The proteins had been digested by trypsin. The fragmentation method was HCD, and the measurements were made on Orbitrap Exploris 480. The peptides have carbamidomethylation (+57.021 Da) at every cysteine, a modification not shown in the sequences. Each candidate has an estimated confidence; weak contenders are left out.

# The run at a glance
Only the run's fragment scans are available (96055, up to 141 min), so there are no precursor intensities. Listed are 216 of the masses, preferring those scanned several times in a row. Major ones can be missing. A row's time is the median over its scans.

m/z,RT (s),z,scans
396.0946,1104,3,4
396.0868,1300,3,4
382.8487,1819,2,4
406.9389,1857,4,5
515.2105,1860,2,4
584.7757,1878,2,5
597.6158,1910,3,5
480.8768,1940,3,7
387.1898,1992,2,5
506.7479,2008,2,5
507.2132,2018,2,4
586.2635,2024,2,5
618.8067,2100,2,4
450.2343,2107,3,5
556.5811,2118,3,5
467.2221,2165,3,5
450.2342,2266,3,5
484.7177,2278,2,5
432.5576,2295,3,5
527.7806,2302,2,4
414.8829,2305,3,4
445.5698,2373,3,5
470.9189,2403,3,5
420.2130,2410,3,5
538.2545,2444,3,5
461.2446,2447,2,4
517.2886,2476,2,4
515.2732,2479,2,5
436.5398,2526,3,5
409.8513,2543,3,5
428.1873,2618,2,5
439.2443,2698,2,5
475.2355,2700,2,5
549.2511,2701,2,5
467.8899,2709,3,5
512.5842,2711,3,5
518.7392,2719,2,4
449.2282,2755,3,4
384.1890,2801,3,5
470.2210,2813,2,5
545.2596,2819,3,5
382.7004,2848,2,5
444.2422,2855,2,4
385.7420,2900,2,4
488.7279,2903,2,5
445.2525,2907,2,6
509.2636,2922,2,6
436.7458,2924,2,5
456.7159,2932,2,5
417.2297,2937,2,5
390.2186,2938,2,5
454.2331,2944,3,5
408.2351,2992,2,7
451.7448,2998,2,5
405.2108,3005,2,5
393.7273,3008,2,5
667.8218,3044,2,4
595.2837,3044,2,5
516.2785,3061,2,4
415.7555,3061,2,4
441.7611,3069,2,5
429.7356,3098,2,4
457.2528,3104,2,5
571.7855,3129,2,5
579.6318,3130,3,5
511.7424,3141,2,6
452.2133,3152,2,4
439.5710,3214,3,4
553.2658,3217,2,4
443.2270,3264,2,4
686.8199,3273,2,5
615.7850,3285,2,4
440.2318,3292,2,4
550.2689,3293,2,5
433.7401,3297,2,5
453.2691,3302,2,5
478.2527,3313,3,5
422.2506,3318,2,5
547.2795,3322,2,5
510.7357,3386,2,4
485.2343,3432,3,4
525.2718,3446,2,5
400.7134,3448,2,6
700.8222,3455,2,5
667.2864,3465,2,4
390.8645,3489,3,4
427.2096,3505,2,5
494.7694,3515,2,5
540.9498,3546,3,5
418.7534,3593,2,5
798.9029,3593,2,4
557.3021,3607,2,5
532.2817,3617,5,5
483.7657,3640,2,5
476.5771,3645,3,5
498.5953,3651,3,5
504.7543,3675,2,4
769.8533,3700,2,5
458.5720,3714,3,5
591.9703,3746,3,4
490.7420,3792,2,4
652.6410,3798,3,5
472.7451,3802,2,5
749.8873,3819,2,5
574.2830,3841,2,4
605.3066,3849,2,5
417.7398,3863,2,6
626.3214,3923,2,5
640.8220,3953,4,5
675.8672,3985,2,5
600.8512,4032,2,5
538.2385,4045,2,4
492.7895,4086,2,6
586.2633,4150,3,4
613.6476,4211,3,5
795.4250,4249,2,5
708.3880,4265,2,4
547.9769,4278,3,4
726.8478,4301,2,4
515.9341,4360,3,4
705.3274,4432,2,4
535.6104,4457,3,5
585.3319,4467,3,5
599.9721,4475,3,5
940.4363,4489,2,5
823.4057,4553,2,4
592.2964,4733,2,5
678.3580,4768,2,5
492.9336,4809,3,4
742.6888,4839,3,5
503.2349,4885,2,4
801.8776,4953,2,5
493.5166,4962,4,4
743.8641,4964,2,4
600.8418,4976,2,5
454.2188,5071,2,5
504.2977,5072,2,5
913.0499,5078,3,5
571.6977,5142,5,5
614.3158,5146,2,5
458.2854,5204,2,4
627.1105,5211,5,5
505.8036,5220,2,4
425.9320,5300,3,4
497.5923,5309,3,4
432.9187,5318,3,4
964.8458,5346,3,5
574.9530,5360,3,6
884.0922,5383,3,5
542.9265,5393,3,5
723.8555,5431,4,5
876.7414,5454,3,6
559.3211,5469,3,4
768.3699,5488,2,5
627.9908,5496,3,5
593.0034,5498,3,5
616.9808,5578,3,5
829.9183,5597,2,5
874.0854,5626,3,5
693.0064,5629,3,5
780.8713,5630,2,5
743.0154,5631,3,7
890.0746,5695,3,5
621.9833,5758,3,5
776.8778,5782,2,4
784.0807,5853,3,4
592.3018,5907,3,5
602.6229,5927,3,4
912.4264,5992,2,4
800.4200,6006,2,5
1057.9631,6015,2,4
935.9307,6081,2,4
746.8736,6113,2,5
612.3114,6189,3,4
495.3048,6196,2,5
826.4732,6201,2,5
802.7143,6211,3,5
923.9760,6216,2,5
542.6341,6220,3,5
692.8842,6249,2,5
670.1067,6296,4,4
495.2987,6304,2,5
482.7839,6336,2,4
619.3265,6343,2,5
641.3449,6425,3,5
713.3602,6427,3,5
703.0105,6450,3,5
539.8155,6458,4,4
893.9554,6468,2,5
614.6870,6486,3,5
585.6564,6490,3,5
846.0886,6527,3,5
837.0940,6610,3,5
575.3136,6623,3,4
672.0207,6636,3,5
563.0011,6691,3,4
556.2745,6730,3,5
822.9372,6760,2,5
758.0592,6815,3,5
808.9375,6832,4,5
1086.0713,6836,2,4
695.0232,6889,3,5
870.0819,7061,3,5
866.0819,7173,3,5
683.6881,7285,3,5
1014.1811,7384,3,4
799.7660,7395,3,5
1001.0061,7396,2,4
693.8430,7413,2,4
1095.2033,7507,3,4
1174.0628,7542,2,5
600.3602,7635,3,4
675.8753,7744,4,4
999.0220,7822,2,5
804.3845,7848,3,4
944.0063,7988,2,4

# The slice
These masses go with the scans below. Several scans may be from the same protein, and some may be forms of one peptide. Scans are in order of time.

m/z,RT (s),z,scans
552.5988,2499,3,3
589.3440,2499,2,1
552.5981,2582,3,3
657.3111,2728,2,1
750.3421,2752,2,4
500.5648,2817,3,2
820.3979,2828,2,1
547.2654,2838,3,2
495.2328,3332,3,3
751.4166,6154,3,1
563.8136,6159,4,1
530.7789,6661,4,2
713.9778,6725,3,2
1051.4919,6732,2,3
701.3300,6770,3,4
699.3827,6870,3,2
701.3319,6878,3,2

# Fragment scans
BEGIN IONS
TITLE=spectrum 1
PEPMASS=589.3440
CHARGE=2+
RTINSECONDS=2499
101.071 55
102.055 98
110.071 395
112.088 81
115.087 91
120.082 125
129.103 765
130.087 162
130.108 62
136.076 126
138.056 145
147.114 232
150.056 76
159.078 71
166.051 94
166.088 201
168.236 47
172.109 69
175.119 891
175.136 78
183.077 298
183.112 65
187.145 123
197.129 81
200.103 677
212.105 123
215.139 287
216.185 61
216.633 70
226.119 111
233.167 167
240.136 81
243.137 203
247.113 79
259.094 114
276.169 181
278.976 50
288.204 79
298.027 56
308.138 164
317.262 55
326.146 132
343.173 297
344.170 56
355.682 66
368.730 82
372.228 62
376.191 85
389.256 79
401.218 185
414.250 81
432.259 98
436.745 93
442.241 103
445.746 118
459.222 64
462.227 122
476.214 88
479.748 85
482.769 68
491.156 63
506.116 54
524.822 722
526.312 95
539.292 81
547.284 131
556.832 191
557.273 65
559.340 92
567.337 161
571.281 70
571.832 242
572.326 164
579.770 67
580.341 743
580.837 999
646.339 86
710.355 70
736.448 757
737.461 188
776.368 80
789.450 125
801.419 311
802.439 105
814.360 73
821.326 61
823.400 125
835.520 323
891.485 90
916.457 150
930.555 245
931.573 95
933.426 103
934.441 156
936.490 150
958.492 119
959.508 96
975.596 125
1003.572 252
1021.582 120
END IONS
Ions assigned:
prec-NH3++ 580.837
y1 175.119
y6 736.448
prec-H2O++ 580.341
y9++ 524.822
H immonium 110.071
y7 835.520
b3 343.173
b9 1003.572
b3-NH3 326.146
b7 789.450
b8++ 445.746
b4 442.241
a1 102.055
y4 526.312
b8-H2O++ 436.745
y6++ 368.730
a4 414.250
R-NH3 immonium 112.088
b5 539.292
y2 288.204
y3 389.256
a2 159.078
y3-NH3 372.228
First choice: EGRVPLHTLR 99%
From: Small ribosomal subunit protein uS3 (rpsC, Q1MID5, Rhizobium johnstonii)

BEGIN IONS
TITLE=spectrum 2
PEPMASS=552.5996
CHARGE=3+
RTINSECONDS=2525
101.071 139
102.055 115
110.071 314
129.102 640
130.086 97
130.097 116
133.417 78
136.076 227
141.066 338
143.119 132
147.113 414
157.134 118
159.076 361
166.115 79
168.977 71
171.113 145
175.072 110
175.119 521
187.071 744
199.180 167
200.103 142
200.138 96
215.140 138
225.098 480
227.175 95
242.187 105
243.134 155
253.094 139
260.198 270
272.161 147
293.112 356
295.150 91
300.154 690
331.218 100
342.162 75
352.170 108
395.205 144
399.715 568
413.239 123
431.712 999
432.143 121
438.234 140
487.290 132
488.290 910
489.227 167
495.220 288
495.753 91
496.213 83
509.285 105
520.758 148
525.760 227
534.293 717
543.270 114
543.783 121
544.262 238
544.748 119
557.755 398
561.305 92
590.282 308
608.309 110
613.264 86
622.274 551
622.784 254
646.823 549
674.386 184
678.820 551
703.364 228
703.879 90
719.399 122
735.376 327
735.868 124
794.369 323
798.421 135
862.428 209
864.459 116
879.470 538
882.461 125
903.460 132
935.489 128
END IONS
Ions assigned:
y7++ 431.712
b2 187.071
b3 300.154
y7-CH4SO++ 399.715
y10++ 622.274
y11++ 678.820
y11-CH4SO++ 646.823
y1 175.119
y9++ 557.755
a2 159.076
b7 794.369
H immonium 110.071
y10-CH4SO++ 590.282
internal LEHD 495.220
y9-CH4SO++ 525.760
y7 862.428
y8++ 489.227
a3 272.161
y7-CH4SO 798.421
b4 413.239
E immonium 102.055
y2 331.218
y10-H2O++ 613.264
y2++ 166.115
First choice: GEILEHDPM[Oxidation]ASERR 99%
From: Small ribosomal subunit protein uS3 (rpsC, Q1MID5, Rhizobium johnstonii)

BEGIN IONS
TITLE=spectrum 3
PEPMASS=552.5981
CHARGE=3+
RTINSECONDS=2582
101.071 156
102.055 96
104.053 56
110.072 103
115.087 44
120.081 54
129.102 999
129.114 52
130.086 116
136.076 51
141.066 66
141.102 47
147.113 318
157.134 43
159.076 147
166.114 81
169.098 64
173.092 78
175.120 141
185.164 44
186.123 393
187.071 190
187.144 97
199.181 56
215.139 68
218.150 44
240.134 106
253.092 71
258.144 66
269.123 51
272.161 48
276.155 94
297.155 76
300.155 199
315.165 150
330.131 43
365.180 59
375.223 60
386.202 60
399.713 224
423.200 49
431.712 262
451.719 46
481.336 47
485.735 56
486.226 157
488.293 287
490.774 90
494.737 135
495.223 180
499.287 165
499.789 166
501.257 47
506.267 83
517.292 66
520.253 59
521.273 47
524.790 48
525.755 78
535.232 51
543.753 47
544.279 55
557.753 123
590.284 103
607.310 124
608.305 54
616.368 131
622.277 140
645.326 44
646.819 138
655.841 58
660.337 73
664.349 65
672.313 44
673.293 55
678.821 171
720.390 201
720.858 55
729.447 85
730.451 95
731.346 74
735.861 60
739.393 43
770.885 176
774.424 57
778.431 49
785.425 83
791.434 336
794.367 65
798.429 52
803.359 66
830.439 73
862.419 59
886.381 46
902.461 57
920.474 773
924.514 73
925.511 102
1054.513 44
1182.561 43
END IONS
The same precursor as scan 2. Shared peaks include that scan's b7, y1, y2++, y7, y7++, y9++, y10++ and y11++.
Ions assigned:
y7++ 431.712
y7-CH4SO++ 399.713
b3 300.155
b2 187.071
y11++ 678.821
a2 159.076
y1 175.120
y10++ 622.277
y11-CH4SO++ 646.819
y9++ 557.753
H immonium 110.072
E immonium 102.055
y2++ 166.114
y9-CH4SO++ 525.755
b7 794.367
y7 862.419
M immonium 104.053
R immonium 129.114
y7-NH3++ 423.200
a3 272.161
First choice: GEILEHDPM[Oxidation]ASERR 99%
From: Small ribosomal subunit protein uS3 (rpsC, Q1MID5, Rhizobium johnstonii)
Likely co-fragmented peptide: GKEALTMVEK [z=2] - y1 147.113, b2 186.123, y2 276.155, b3 315.165, y3 375.223, b4 386.202, b5 499.287, y4 506.267, y5 607.310, y7 791.434, b8 830.439, y8 920.474

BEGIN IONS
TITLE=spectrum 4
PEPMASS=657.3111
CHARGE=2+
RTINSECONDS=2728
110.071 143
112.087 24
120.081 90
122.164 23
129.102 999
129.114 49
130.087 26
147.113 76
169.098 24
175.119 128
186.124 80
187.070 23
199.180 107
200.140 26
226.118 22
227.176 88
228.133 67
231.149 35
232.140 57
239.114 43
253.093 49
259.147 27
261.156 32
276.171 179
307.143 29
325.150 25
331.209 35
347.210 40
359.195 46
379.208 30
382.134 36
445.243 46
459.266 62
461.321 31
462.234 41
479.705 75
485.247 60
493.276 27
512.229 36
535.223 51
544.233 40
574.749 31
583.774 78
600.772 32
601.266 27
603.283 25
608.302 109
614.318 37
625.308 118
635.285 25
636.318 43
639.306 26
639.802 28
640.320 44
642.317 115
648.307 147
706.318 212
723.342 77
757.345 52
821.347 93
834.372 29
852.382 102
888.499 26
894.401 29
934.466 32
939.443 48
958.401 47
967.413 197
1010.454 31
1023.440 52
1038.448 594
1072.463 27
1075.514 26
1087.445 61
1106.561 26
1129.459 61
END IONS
Ions assigned:
y6 706.318
prec-H2O++ 648.307
H immonium 110.071
y1 175.119
prec-CH4SO++ 625.308
y6-CH4SO 642.317
b5 608.302
a2 199.180
b7 852.382
y7 821.347
b2 227.176
y8++ 479.705
y9 1087.445
y7-CH4SO 757.345
y9-CH4SO 1023.440
y9-H2O++ 535.223
R immonium 129.114
y8 958.401
y4 462.234
y9++ 544.233
y9-CH4SO++ 512.229
internal EHD 382.134
y10++ 600.772
b9 1010.454
y8-CH4SO 894.401
b7-H2O 834.372
b4 493.276
R-NH3 immonium 112.087
First choice: ILEHDPM[Oxidation]ASER 99%
From: Small ribosomal subunit protein uS3 (rpsC, Q1MID5, Rhizobium johnstonii)

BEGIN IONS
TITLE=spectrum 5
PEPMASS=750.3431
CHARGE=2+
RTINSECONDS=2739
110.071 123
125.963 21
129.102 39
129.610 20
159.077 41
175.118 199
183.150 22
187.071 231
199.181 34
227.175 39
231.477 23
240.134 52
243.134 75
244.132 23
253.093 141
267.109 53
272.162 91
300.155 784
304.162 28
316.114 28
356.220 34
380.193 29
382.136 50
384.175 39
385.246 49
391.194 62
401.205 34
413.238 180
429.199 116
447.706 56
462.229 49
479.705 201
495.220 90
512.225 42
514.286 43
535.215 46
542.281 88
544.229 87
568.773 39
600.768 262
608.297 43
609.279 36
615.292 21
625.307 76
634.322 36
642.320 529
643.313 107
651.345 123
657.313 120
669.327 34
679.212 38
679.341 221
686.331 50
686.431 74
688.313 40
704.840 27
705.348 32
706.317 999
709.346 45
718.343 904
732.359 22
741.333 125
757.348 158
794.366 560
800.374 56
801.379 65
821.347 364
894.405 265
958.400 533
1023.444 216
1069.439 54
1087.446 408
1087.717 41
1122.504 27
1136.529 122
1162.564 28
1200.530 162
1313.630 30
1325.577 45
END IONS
Against scan 3, the neutral mass is about 156.10 Da lighter. Shared peaks include scan 3's b2, b3, b7 and y1. Shifted by that mass, divided by the ion's charge: that scan's y7 to 706.317 (y6 here), y9++ to 479.705 (y8++ here), y10++ to 544.229 (y9++ here), y11++ to 600.768 (y10++ here).
Ions assigned:
y6 706.317
prec-CH4SO++ 718.343
b3 300.155
b7 794.366
y8 958.400
y6-CH4SO 642.320
y9 1087.446
y7 821.347
y8-CH4SO 894.405
y10++ 600.768
b2 187.071
b6 679.341
y9-CH4SO 1023.444
y8++ 479.705
y1 175.118
b4 413.238
y10 1200.530
y7-CH4SO 757.348
internal HD 253.093
prec-H2O++ 741.333
a6 651.345
H immonium 110.071
y10-CH4SO 1136.529
y11++ 657.313
a3 272.162
internal LEHD 495.220
b5 542.281
y9++ 544.229
y11-CH4SO++ 625.307
internal EI 243.134
y3 391.194
y8-CH4SO++ 447.706
y9-H2O 1069.439
internal EH 267.109
internal EHD 382.136
a4 385.246
y4 462.229
b12 1325.577
a5 514.286
y9-CH4SO++ 512.225
a2 159.077
y6-H2O 688.313
y10-CH4SO++ 568.773
internal IL 227.175
internal EIL 356.220
internal IL-CO 199.181
internal LEH 380.193
y2 304.162
First choice: GEILEHDPM[Oxidation]ASER 99%
From: Small ribosomal subunit protein uS3 (rpsC, Q1MID5, Rhizobium johnstonii)

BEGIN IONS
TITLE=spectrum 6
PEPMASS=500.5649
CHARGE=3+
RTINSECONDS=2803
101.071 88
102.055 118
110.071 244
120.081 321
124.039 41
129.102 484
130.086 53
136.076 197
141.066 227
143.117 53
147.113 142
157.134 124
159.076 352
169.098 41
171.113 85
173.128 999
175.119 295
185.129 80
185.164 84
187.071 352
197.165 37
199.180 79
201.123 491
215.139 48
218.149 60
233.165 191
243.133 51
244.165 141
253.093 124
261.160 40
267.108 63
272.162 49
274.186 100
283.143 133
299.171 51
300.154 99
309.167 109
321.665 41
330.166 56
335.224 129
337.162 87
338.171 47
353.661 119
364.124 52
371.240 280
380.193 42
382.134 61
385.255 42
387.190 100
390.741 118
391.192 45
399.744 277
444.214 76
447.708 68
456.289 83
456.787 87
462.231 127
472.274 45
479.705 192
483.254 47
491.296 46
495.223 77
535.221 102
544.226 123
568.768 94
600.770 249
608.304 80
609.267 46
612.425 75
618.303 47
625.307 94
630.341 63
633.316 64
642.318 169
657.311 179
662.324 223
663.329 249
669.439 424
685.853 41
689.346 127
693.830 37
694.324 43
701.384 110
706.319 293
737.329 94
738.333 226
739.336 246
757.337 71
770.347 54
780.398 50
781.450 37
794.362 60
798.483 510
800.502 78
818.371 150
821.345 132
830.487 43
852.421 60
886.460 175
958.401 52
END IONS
The same neutral mass as scan 5, at another charge. Recurring here: scan 5's y4, y6, y7, y8, y8++, y9++, y10++ and y11++.
Ions assigned:
b2 187.071
a2 159.076
y1 175.119
y6 706.319
y10++ 600.770
H immonium 110.071
y8++ 479.705
y11++ 657.311
y6-CH4SO 642.318
y7 821.345
y4 462.231
y9++ 544.226
y6++ 353.661
E immonium 102.055
y9-H2O++ 535.221
b3 300.154
y10-CH4SO++ 568.768
y11-CH4SO++ 625.307
internal LEHD 495.223
y4-H2O 444.214
y8-CH4SO++ 447.708
internal EHD 382.134
b7 794.362
internal EHD-H2O 364.124
y8 958.401
a3 272.162
y5 609.267
y3 391.192
internal LEH 380.193
y6-CH4SO++ 321.665
First choice: GEILEHDPM[Oxidation]ASER 99%
From: Small ribosomal subunit protein uS3 (rpsC, Q1MID5, Rhizobium johnstonii)

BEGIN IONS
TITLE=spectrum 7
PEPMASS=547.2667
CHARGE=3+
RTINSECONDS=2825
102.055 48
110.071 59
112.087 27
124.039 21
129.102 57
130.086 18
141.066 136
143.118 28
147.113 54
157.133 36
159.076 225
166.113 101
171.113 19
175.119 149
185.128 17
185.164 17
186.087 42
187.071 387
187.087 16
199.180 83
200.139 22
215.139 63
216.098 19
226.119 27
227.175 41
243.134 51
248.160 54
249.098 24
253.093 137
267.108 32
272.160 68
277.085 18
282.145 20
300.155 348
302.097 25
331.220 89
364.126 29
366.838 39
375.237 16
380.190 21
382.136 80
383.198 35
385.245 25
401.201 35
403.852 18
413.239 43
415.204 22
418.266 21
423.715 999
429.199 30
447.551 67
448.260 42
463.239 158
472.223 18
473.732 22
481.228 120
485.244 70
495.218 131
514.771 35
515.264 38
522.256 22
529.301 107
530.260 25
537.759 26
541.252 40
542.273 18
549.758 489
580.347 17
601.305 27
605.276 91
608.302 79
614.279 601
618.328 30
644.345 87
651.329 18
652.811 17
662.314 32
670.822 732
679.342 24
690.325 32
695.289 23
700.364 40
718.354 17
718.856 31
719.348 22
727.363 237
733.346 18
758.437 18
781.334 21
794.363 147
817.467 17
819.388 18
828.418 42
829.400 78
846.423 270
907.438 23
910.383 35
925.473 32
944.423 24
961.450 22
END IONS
Compared with scan 3, this peptide measures about 15.99 Da lighter. Shared peaks include that scan's b2, b3, b7, y1 and y2++. Moved by the same mass, divided by the ion's charge: that scan's y7 to 846.423, y7++ to 423.715, y9++ to 549.758, y10++ to 614.279, y11++ to 670.822.
Ions assigned:
y7++ 423.715
y11++ 670.822
y10++ 614.279
y9++ 549.758
b2 187.071
b3 300.155
y7 846.423
y12++ 727.363
a2 159.076
y1 175.119
b7 794.363
internal HD 253.093
internal LEHD 495.218
y8++ 481.228
y2++ 166.113
y10-H2O++ 605.276
y2 331.220
internal IL-CO 199.180
internal EHD 382.136
y7-NH3 829.400
y12+++ 485.244
a3 272.160
y11+++ 447.551
internal EI-CO 215.139
H immonium 110.071
internal EI 243.134
E immonium 102.055
b4 413.239
y7-H2O 828.418
internal IL 227.175
internal EH 267.108
y11-NH3++ 662.314
y12-NH3++ 718.856
y5 618.328
internal EHD-H2O 364.126
R-NH3 immonium 112.087
y5-NH3 601.305
a4 385.245
y8-NH3 944.423
internal EH-H2O 249.098
b6 679.342
y7-NH3++ 415.204
y8 961.450
internal LEH 380.190
b3-H2O 282.145
y8-H2O++ 472.223
b13++ 733.346
y12-H2O++ 718.354
First choice: GEILEHDPMASERR 99%
From: Small ribosomal subunit protein uS3 (rpsC, Q1MID5, Rhizobium johnstonii)

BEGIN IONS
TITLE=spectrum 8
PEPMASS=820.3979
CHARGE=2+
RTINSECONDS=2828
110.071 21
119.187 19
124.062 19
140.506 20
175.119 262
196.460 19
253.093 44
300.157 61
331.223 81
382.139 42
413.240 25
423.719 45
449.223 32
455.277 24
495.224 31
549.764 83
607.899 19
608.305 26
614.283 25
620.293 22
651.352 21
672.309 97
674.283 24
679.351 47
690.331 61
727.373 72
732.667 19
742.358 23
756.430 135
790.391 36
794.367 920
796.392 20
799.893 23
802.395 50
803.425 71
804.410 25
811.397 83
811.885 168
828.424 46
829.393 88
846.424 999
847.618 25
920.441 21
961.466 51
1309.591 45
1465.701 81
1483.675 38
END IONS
The same neutral mass as scan 7, at another charge and at about the same time. Shared peaks include that scan's y1, y2, y7, y7++, y8, y9++, y10++ and y12++.
Ions assigned:
y7 846.424
b7 794.367
y1 175.119
prec-NH3++ 811.885
y7-NH3 829.393
y9++ 549.764
prec-H2O++ 811.397
b13 1465.701
y2 331.223
y12++ 727.373
b3 300.157
y8 961.466
b6 679.351
y7-H2O 828.424
b12 1309.591
y7++ 423.719
internal HD 253.093
internal EHD 382.139
internal LEHD 495.224
y10++ 614.283
b4 413.240
a6 651.352
H immonium 110.071
First choice: GEILEHDPMASERR 99%
From: Small ribosomal subunit protein uS3 (rpsC, Q1MID5, Rhizobium johnstonii)

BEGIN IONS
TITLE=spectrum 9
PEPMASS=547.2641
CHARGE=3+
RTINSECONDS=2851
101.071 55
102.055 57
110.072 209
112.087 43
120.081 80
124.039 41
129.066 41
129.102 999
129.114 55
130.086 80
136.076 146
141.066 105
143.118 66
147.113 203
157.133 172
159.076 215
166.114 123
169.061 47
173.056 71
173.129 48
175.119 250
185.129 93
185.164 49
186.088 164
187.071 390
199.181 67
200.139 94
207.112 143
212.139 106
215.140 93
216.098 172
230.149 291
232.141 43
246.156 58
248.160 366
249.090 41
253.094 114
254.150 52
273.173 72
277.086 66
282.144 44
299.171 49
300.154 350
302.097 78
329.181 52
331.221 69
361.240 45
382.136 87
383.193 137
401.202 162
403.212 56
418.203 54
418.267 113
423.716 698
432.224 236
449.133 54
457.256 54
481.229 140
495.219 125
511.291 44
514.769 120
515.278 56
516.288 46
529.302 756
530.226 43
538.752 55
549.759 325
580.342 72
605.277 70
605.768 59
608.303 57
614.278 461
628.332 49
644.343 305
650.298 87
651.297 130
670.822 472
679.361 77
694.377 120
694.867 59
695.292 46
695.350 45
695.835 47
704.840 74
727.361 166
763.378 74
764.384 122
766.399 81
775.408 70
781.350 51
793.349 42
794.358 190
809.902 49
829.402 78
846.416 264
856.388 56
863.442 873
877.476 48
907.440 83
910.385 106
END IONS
The same precursor as scan 7 and at about the same time. The peaks in common include that scan's y2++, y7, y7++, y8++, y9++, y10++, y11++ and y12++.
Ions assigned:
y7++ 423.716
y11++ 670.822
y10++ 614.278
b2 187.071
b3 300.154
y9++ 549.759
y7 846.416
y1 175.119
a2 159.076
H immonium 110.072
b7 794.358
y12++ 727.361
y8++ 481.229
internal LEHD 495.219
y2++ 166.114
internal EHD 382.136
y7-NH3 829.402
y10-H2O++ 605.277
y2 331.221
y10-NH3++ 605.768
E immonium 102.055
R immonium 129.114
b2-H2O 169.061
b3-H2O 282.144
R-NH3 immonium 112.087
First choice: GEILEHDPMASERR 99%
From: Small ribosomal subunit protein uS3 (rpsC, Q1MID5, Rhizobium johnstonii)

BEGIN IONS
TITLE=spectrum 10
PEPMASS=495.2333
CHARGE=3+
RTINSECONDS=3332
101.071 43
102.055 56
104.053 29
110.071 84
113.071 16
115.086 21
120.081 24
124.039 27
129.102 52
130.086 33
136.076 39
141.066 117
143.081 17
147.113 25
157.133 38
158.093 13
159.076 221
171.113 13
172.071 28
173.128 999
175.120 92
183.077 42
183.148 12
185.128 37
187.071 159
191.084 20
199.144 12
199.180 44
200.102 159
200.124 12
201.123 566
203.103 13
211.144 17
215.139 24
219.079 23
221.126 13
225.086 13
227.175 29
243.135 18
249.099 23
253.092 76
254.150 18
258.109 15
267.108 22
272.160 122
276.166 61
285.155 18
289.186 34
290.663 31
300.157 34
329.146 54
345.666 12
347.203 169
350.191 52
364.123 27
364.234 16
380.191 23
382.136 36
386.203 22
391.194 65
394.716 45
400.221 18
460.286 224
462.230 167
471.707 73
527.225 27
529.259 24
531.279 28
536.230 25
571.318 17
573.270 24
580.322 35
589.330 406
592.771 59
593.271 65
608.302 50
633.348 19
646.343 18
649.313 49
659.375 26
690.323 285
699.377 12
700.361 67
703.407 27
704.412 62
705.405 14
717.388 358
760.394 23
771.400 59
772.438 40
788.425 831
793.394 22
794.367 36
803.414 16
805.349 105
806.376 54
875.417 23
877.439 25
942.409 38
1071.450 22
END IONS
Against scan 5, this peptide measures about 15.99 Da lighter. Recurring here: that scan's b2, b3, b7, y1, y3 and y4. Moved by the same mass, divided by the ion's charge: that scan's y6 to 690.323, y7 to 805.349, y8 to 942.409, y8++ to 471.707, y9 to 1071.450.
Ions assigned:
y6 690.323
a2 159.076
y4 462.230
b2 187.071
a3 272.160
y7 805.349
y1 175.120
H immonium 110.071
y8++ 471.707
y5 593.271
y3 391.194
y10++ 592.771
E immonium 102.055
y11++ 649.313
y8 942.409
internal EHD 382.136
b7 794.367
b3 300.157
M immonium 104.053
internal EHD-H2O 364.123
y9-H2O++ 527.225
y9++ 536.230
internal LEH 380.191
y9 1071.450
y1-NH3 158.093
y6++ 345.666
First choice: GEILEHDPMASER 99%
From: Small ribosomal subunit protein uS3 (rpsC, Q1MID5, Rhizobium johnstonii)
Likely co-fragmented peptide: SLAQEIATR [z=2] - b2 201.123, y2 276.166, y3 347.203, b4 400.221, y4 460.286, b5 529.259, y5 589.330, y6 717.388, y7 788.425

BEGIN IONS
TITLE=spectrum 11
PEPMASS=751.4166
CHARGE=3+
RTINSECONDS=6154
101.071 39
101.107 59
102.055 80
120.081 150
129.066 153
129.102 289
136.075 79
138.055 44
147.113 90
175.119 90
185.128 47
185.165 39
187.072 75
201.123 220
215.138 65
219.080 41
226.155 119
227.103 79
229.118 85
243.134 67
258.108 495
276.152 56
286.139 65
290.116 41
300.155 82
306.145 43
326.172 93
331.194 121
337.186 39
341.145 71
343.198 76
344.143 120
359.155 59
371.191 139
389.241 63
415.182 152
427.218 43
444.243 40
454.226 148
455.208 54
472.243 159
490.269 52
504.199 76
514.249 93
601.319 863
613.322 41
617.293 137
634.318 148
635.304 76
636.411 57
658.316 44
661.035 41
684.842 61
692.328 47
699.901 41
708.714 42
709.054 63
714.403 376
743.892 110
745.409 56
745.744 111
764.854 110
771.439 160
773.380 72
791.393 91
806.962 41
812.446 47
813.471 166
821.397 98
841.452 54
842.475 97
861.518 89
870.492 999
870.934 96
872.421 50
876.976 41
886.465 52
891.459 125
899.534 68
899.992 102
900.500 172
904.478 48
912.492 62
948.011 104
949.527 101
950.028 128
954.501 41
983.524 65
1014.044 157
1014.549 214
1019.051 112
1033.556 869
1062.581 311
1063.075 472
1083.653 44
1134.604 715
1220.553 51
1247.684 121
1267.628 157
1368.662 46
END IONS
Ions assigned:
b11-H2O 1134.604
y19++ isotope 1063.075
y19++ 1062.581
y18++ isotope 1014.549
y7 900.500
y18++ 1014.044
b7++ 371.191
y17++ isotope 950.028
b2 226.155
prec-NH3+++ 745.744
y16++ 899.992
y17++ 949.527
y15++ 842.475
y1 175.119
E immonium 102.055
y19+++ isotope 709.054
a1 101.107
prec-H2O+++ 745.409
y6-NH3 812.446
y19+++ 708.714
y14++ 806.962
y12++ 699.901
b3-H2O 337.186
Q immonium 101.071
First choice: KPEVDATLVAQSIAQQLERR 99%
From: Small ribosomal subunit protein uS3 (rpsC, Q1MID5, Rhizobium johnstonii)
Likely co-fragmented peptide: DIDAVVICTPTDTHADLIER [z=3] - b2 229.118, b3 344.143, b4 415.182, b5 514.249, b6 613.322, y8 954.501, y11 1267.628

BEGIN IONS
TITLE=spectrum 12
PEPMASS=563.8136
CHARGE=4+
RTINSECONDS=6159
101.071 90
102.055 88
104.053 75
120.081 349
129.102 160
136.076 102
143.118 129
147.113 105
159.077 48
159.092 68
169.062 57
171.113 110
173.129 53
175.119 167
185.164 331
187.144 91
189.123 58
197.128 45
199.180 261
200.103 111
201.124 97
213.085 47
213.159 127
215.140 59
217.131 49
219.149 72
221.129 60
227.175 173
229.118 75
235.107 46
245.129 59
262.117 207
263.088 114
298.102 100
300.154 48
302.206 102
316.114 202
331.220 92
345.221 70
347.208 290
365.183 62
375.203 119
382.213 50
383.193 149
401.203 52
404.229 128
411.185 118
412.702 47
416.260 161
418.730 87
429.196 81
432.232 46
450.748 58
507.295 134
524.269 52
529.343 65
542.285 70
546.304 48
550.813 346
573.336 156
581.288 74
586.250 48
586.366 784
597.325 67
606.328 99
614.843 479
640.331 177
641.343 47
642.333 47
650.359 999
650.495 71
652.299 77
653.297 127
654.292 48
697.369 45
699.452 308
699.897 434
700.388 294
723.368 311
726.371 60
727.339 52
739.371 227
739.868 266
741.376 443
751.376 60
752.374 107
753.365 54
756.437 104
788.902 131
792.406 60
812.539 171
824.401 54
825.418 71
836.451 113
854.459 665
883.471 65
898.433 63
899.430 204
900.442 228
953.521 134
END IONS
Ions assigned:
y11++ 650.359
b8 854.459
y10++ 614.843
b7 741.376
y12++ 699.897
y9++ 550.813
b7-H2O 723.368
b6 640.331
y1 175.119
b9 953.521
y8++ 507.295
b8-H2O 836.451
y13++ 756.437
y10-NH3++ 606.328
y2 331.220
Q immonium 101.071
E immonium 102.055
b8-H2O++ 418.730
y7-NH3 883.471
y7++ 450.748
internal DATL 401.203
First choice: KPEVDATLVAQSIAQQLERR 99%
From: Small ribosomal subunit protein uS3 (rpsC, Q1MID5, Rhizobium johnstonii)

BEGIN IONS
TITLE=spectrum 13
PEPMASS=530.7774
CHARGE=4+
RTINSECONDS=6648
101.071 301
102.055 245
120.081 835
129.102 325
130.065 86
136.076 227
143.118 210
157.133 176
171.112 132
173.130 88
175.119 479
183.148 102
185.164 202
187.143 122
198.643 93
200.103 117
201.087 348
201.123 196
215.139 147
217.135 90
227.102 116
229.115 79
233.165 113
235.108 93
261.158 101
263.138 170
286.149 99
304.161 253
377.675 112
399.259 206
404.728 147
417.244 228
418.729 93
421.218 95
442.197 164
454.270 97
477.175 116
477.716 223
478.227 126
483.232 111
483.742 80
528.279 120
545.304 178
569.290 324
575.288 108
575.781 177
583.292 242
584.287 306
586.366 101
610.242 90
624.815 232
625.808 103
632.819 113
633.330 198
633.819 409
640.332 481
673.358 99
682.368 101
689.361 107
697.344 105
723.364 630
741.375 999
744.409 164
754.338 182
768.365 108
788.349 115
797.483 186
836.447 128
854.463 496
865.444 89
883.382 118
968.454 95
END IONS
Ions assigned: -
First choice: unknown

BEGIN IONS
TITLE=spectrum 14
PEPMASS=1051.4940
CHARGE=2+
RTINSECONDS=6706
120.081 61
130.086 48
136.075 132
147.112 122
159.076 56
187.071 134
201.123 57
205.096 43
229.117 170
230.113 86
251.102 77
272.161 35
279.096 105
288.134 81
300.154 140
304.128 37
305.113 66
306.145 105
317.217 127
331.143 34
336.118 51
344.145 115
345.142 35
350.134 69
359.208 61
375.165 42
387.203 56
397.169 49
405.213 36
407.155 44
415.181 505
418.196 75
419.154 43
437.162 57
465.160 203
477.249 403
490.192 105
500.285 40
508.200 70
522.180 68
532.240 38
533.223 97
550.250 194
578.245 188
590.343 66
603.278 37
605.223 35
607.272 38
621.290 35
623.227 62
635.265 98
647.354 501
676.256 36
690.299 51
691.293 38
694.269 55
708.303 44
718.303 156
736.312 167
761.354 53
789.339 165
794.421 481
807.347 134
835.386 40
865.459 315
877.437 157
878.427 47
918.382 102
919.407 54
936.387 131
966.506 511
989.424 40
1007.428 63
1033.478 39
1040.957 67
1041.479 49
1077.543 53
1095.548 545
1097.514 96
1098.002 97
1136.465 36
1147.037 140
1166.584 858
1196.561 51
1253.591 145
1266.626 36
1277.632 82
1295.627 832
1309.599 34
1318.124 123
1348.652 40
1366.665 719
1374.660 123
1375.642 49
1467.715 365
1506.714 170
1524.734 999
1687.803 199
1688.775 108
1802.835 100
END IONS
Ions assigned:
y15 1524.734
y11 1166.584
y12 1295.627
y13 1366.665
y10 1095.548
y9 966.506
b4 415.181
y6 647.354
y7 794.421
y4 477.249
y14 1467.715
y8 865.459
y16 1687.803
a5 550.250
b5 578.245
internal DI 229.117
y15-H2O 1506.714
b7 736.312
b8-H2O 789.339
b7-H2O 718.303
b3 300.154
b8 807.347
b2 187.071
Y immonium 136.075
b9 936.387
y3 317.217
y1 147.112
internal DID 344.145
internal DY 279.096
b9-H2O 918.382
y17 1802.835
b6 635.265
internal GTA 230.113
internal DY-CO 251.102
b10 1007.428
F immonium 120.081
internal DI-CO 201.123
internal DYGT 437.162
a2 159.076
y10-H2O 1077.543
internal DYG 336.118
b4-H2O 397.169
y1-NH3 130.086
internal FG 205.096
b10-H2O 989.424
y13-H2O 1348.652
a6 607.272
b11 1136.465
a3 272.161
internal GIC 331.143
First choice: ADIDYGTAEAETAFGICGIK 99%
From: Small ribosomal subunit protein uS3 (rpsC, Q1MID5, Rhizobium johnstonii)

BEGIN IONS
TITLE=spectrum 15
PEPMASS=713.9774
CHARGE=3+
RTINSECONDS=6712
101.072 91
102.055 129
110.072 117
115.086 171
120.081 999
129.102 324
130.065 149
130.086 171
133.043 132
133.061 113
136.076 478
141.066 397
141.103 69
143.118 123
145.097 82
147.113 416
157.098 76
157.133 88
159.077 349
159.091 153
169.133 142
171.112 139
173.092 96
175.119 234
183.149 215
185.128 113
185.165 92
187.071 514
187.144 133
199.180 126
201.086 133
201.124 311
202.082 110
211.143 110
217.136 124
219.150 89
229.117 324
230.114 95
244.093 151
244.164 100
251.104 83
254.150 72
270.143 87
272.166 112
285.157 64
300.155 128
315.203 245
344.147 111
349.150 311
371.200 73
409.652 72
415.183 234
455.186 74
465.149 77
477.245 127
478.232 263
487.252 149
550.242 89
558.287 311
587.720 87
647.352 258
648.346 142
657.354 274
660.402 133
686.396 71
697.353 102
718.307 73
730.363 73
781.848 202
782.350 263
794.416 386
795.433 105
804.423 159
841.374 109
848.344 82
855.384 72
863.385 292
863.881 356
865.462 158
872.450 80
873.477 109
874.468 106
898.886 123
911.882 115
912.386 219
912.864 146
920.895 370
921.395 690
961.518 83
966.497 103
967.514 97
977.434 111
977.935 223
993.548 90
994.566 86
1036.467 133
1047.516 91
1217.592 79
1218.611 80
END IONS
Compared with scan 14, this peptide measures about 37.94 Da heavier. The peaks in common include scan 14's b3, b4, y1, y4, y6, y7, y8 and y9.
Ions assigned:
F immonium 120.081
y17++ isotope 921.395
b2 187.071
Y immonium 136.076
y1 147.113
y7 794.416
y17++ 920.895
y16++ isotope 863.881
a2 159.077
y1-H2O 129.102
y16++ 863.385
y15++ isotope 782.350
y6 647.352
b4 415.183
y18++ isotope 977.935
y17-NH3++ 912.386
y15++ 781.848
y1-NH3 130.086
y8 865.462
C(cam) immonium 133.043
E immonium 102.055
b3 300.155
y4 477.245
y17-H2O++ 911.882
a3 272.166
internal DID 344.147
y18++ 977.434
y9 966.497
internal GTA 230.114
b7-H2O 718.307
First choice: ADIDYGTAEAETAFGICGIK with a calcium ion in place of two protons (+37.947 Da); the site is not settled 90%
From: Small ribosomal subunit protein uS3 (rpsC, Q1MID5, Rhizobium johnstonii)

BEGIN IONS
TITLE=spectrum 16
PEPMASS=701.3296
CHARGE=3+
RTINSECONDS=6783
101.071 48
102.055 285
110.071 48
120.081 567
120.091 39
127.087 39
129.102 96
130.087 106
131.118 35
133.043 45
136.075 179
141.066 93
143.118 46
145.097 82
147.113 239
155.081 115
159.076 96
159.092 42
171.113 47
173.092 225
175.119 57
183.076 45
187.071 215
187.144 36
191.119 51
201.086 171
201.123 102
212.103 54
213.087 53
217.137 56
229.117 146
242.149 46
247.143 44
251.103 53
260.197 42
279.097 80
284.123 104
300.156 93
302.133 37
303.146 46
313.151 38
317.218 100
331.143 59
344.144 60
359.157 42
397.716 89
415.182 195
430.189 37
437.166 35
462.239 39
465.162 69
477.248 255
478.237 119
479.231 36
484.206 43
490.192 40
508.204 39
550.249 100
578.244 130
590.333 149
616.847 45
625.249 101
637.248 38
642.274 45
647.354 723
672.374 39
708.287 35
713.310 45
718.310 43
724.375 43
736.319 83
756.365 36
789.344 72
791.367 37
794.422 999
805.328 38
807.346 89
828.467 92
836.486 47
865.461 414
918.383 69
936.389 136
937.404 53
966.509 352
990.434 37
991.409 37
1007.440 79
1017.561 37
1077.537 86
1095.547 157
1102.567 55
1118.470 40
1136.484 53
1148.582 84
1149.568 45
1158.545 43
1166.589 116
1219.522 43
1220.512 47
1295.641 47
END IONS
The same neutral mass as scan 14, in a different charge state. Recurring here: scan 14's y4, y6, y7, y8, y9, y10, y11 and y12.
Ions assigned:
y7 794.422
y6 647.354
F immonium 120.081
y8 865.461
y9 966.509
E immonium 102.055
y4 477.248
y1 147.113
internal TA 173.092
b2 187.071
b4 415.182
Y immonium 136.075
internal AE 201.086
y10 1095.547
y5 590.333
internal DI 229.117
b9 936.389
b5 578.244
y11 1166.589
internal TA-H2O 155.081
y1-NH3 130.087
internal TAE-H2O 284.123
internal DI-CO 201.123
a5 550.249
y3 317.218
y1-H2O 129.102
a2 159.076
b3 300.156
b8 807.346
y7++ 397.716
y10-H2O 1077.537
y11-H2O 1148.582
b7 736.319
internal TA-CO 145.097
internal DY 279.097
b10 1007.440
b8-H2O 789.344
b9-H2O 918.383
internal DID 344.144
internal GIC 331.143
internal DY-CO 251.103
b11 1136.484
y12 1295.641
internal GI 171.113
internal GI-CO 143.118
y11-NH3 1149.568
C(cam) immonium 133.043
internal AE-H2O 183.076
b7-H2O 718.310
b12-H2O 1219.522
internal GTAE 359.157
y2 260.197
b11-H2O 1118.470
internal TAE 302.133
internal DYGT 437.166
First choice: ADIDYGTAEAETAFGICGIK 99%
From: Small ribosomal subunit protein uS3 (rpsC, Q1MID5, Rhizobium johnstonii)

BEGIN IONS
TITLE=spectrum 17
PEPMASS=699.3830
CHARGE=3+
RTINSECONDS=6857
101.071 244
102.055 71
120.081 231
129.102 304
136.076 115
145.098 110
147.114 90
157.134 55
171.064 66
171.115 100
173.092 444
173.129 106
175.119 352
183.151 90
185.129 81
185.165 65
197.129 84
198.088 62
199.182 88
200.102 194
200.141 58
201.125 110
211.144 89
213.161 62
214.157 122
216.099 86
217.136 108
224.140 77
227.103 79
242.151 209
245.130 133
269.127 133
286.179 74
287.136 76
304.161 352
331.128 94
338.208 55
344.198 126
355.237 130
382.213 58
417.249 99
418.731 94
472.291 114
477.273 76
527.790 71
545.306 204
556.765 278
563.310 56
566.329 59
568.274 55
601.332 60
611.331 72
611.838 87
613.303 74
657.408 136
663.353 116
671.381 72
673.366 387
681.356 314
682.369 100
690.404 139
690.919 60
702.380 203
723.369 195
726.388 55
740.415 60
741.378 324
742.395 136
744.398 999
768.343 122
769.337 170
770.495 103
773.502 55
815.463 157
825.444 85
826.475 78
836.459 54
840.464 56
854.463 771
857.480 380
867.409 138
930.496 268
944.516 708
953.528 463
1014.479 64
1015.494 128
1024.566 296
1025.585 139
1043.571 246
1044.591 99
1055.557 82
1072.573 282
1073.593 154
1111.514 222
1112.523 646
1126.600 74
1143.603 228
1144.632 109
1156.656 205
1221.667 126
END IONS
Against scan 12, this peptide measures about 156.10 Da lighter. Recurring here: that scan's b7, b8, b9 and y1.
Ions assigned:
y6 744.398
b8 854.463
y8 944.516
b9 953.528
internal AT 173.092
y5 673.366
y7 857.480
y1 175.119
y2 304.161
b7 741.378
b10 1024.566
y9 1072.573
Q immonium 101.071
y10 1143.603
internal QL 242.151
y4 545.306
b7-H2O 723.369
internal AQ 200.102
b12-H2O 1221.667
internal QL-CO 214.157
internal SI 201.125
internal AT-CO 145.098
internal SI-CO 173.129
internal VA 171.115
y3 417.249
b8-H2O++ 418.731
b12-H2O++ isotope 611.838
internal QS 216.099
y9-NH3 1055.557
internal IA 185.129
internal PE 227.103
y2-NH3 287.136
b9++ 477.273
y10-NH3 1126.600
internal ATL 286.179
b12-H2O++ 611.331
y9-H2O++ 527.790
E immonium 102.055
internal LV-CO 185.165
internal LV 213.161
internal QS-H2O 198.088
y10-H2O++ 563.310
b16++ 840.464
y6-H2O 726.388
internal IA-CO 157.134
b8-H2O 836.459
First choice: KPEVDATLVAQSIAQQLER 99%
From: Small ribosomal subunit protein uS3 (rpsC, Q1MID5, Rhizobium johnstonii)

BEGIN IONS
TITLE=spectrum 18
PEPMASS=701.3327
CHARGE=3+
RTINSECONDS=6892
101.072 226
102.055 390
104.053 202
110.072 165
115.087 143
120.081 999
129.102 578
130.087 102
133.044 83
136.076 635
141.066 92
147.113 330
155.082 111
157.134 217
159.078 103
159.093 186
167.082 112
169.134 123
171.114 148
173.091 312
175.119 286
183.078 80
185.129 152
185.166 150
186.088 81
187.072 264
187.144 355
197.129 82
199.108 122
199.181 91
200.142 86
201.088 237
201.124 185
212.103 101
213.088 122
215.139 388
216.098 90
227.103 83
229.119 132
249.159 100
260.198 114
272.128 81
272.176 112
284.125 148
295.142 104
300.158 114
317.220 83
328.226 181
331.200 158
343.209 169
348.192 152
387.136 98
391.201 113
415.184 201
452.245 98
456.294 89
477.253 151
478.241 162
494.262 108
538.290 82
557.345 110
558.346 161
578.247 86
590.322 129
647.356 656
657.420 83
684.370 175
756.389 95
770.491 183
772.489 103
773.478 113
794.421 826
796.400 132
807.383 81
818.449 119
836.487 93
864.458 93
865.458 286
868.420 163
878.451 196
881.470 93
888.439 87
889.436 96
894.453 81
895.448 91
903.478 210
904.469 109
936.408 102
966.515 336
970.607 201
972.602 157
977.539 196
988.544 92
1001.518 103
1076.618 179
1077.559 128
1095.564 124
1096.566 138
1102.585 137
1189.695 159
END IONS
The same neutral mass as scan 14, in a different charge state, but 3 min later. The peaks in common include that scan's y1, y3, y4, y6, y7, y8, y9 and y10.
Ions assigned:
F immonium 120.081
y7 794.421
y6 647.356
Y immonium 136.076
y1-H2O 129.102
E immonium 102.055
y9 966.515
y1 147.113
y8 865.458
b2 187.072
b4 415.184
y4 477.253
y10 isotope 1096.566
y5 590.322
y10-H2O 1077.559
y10 1095.564
y2 260.198
b3 300.158
a2 159.078
b9 936.408
y1-NH3 130.087
b5 578.247
C(cam) immonium 133.044
y3 317.220
First choice: ADIDYGTAEAETAFGICGIK 99%
From: Small ribosomal subunit protein uS3 (rpsC, Q1MID5, Rhizobium johnstonii)

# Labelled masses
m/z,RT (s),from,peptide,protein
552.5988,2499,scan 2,GEILEHDPM[Oxidation]ASERR,rpsC
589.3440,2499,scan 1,EGRVPLHTLR,rpsC
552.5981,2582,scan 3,GEILEHDPM[Oxidation]ASERR,rpsC
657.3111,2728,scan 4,ILEHDPM[Oxidation]ASER,rpsC
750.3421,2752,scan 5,GEILEHDPM[Oxidation]ASER,rpsC
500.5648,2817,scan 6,GEILEHDPM[Oxidation]ASER,rpsC
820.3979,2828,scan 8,GEILEHDPMASERR,rpsC
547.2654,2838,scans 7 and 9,GEILEHDPMASERR,rpsC
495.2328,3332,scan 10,GEILEHDPMASER,rpsC
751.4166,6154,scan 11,KPEVDATLVAQSIAQQLERR,rpsC
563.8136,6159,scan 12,KPEVDATLVAQSIAQQLERR,rpsC
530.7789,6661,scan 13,unknown,-
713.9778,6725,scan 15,"ADIDYGTAEAETAFGICGIK and a calcium ion in place of two protons (+37.947 Da), position not fixed by the fragments",rpsC
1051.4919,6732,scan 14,ADIDYGTAEAETAFGICGIK,rpsC
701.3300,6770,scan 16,ADIDYGTAEAETAFGICGIK,rpsC
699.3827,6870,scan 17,KPEVDATLVAQSIAQQLER,rpsC
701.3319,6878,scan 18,ADIDYGTAEAETAFGICGIK,rpsC

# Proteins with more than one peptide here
- Scans 1, 2, 3, 4, 5, 6, 7, 8, 9, 10, 11, 12, 14, 15, 16, 17 and 18: 7 peptides of Small ribosomal subunit protein uS3 (rpsC, Q1MID5, Rhizobium johnstonii). These scans cover residues 108-127, 170-199 and 205-218 of its 243 residues.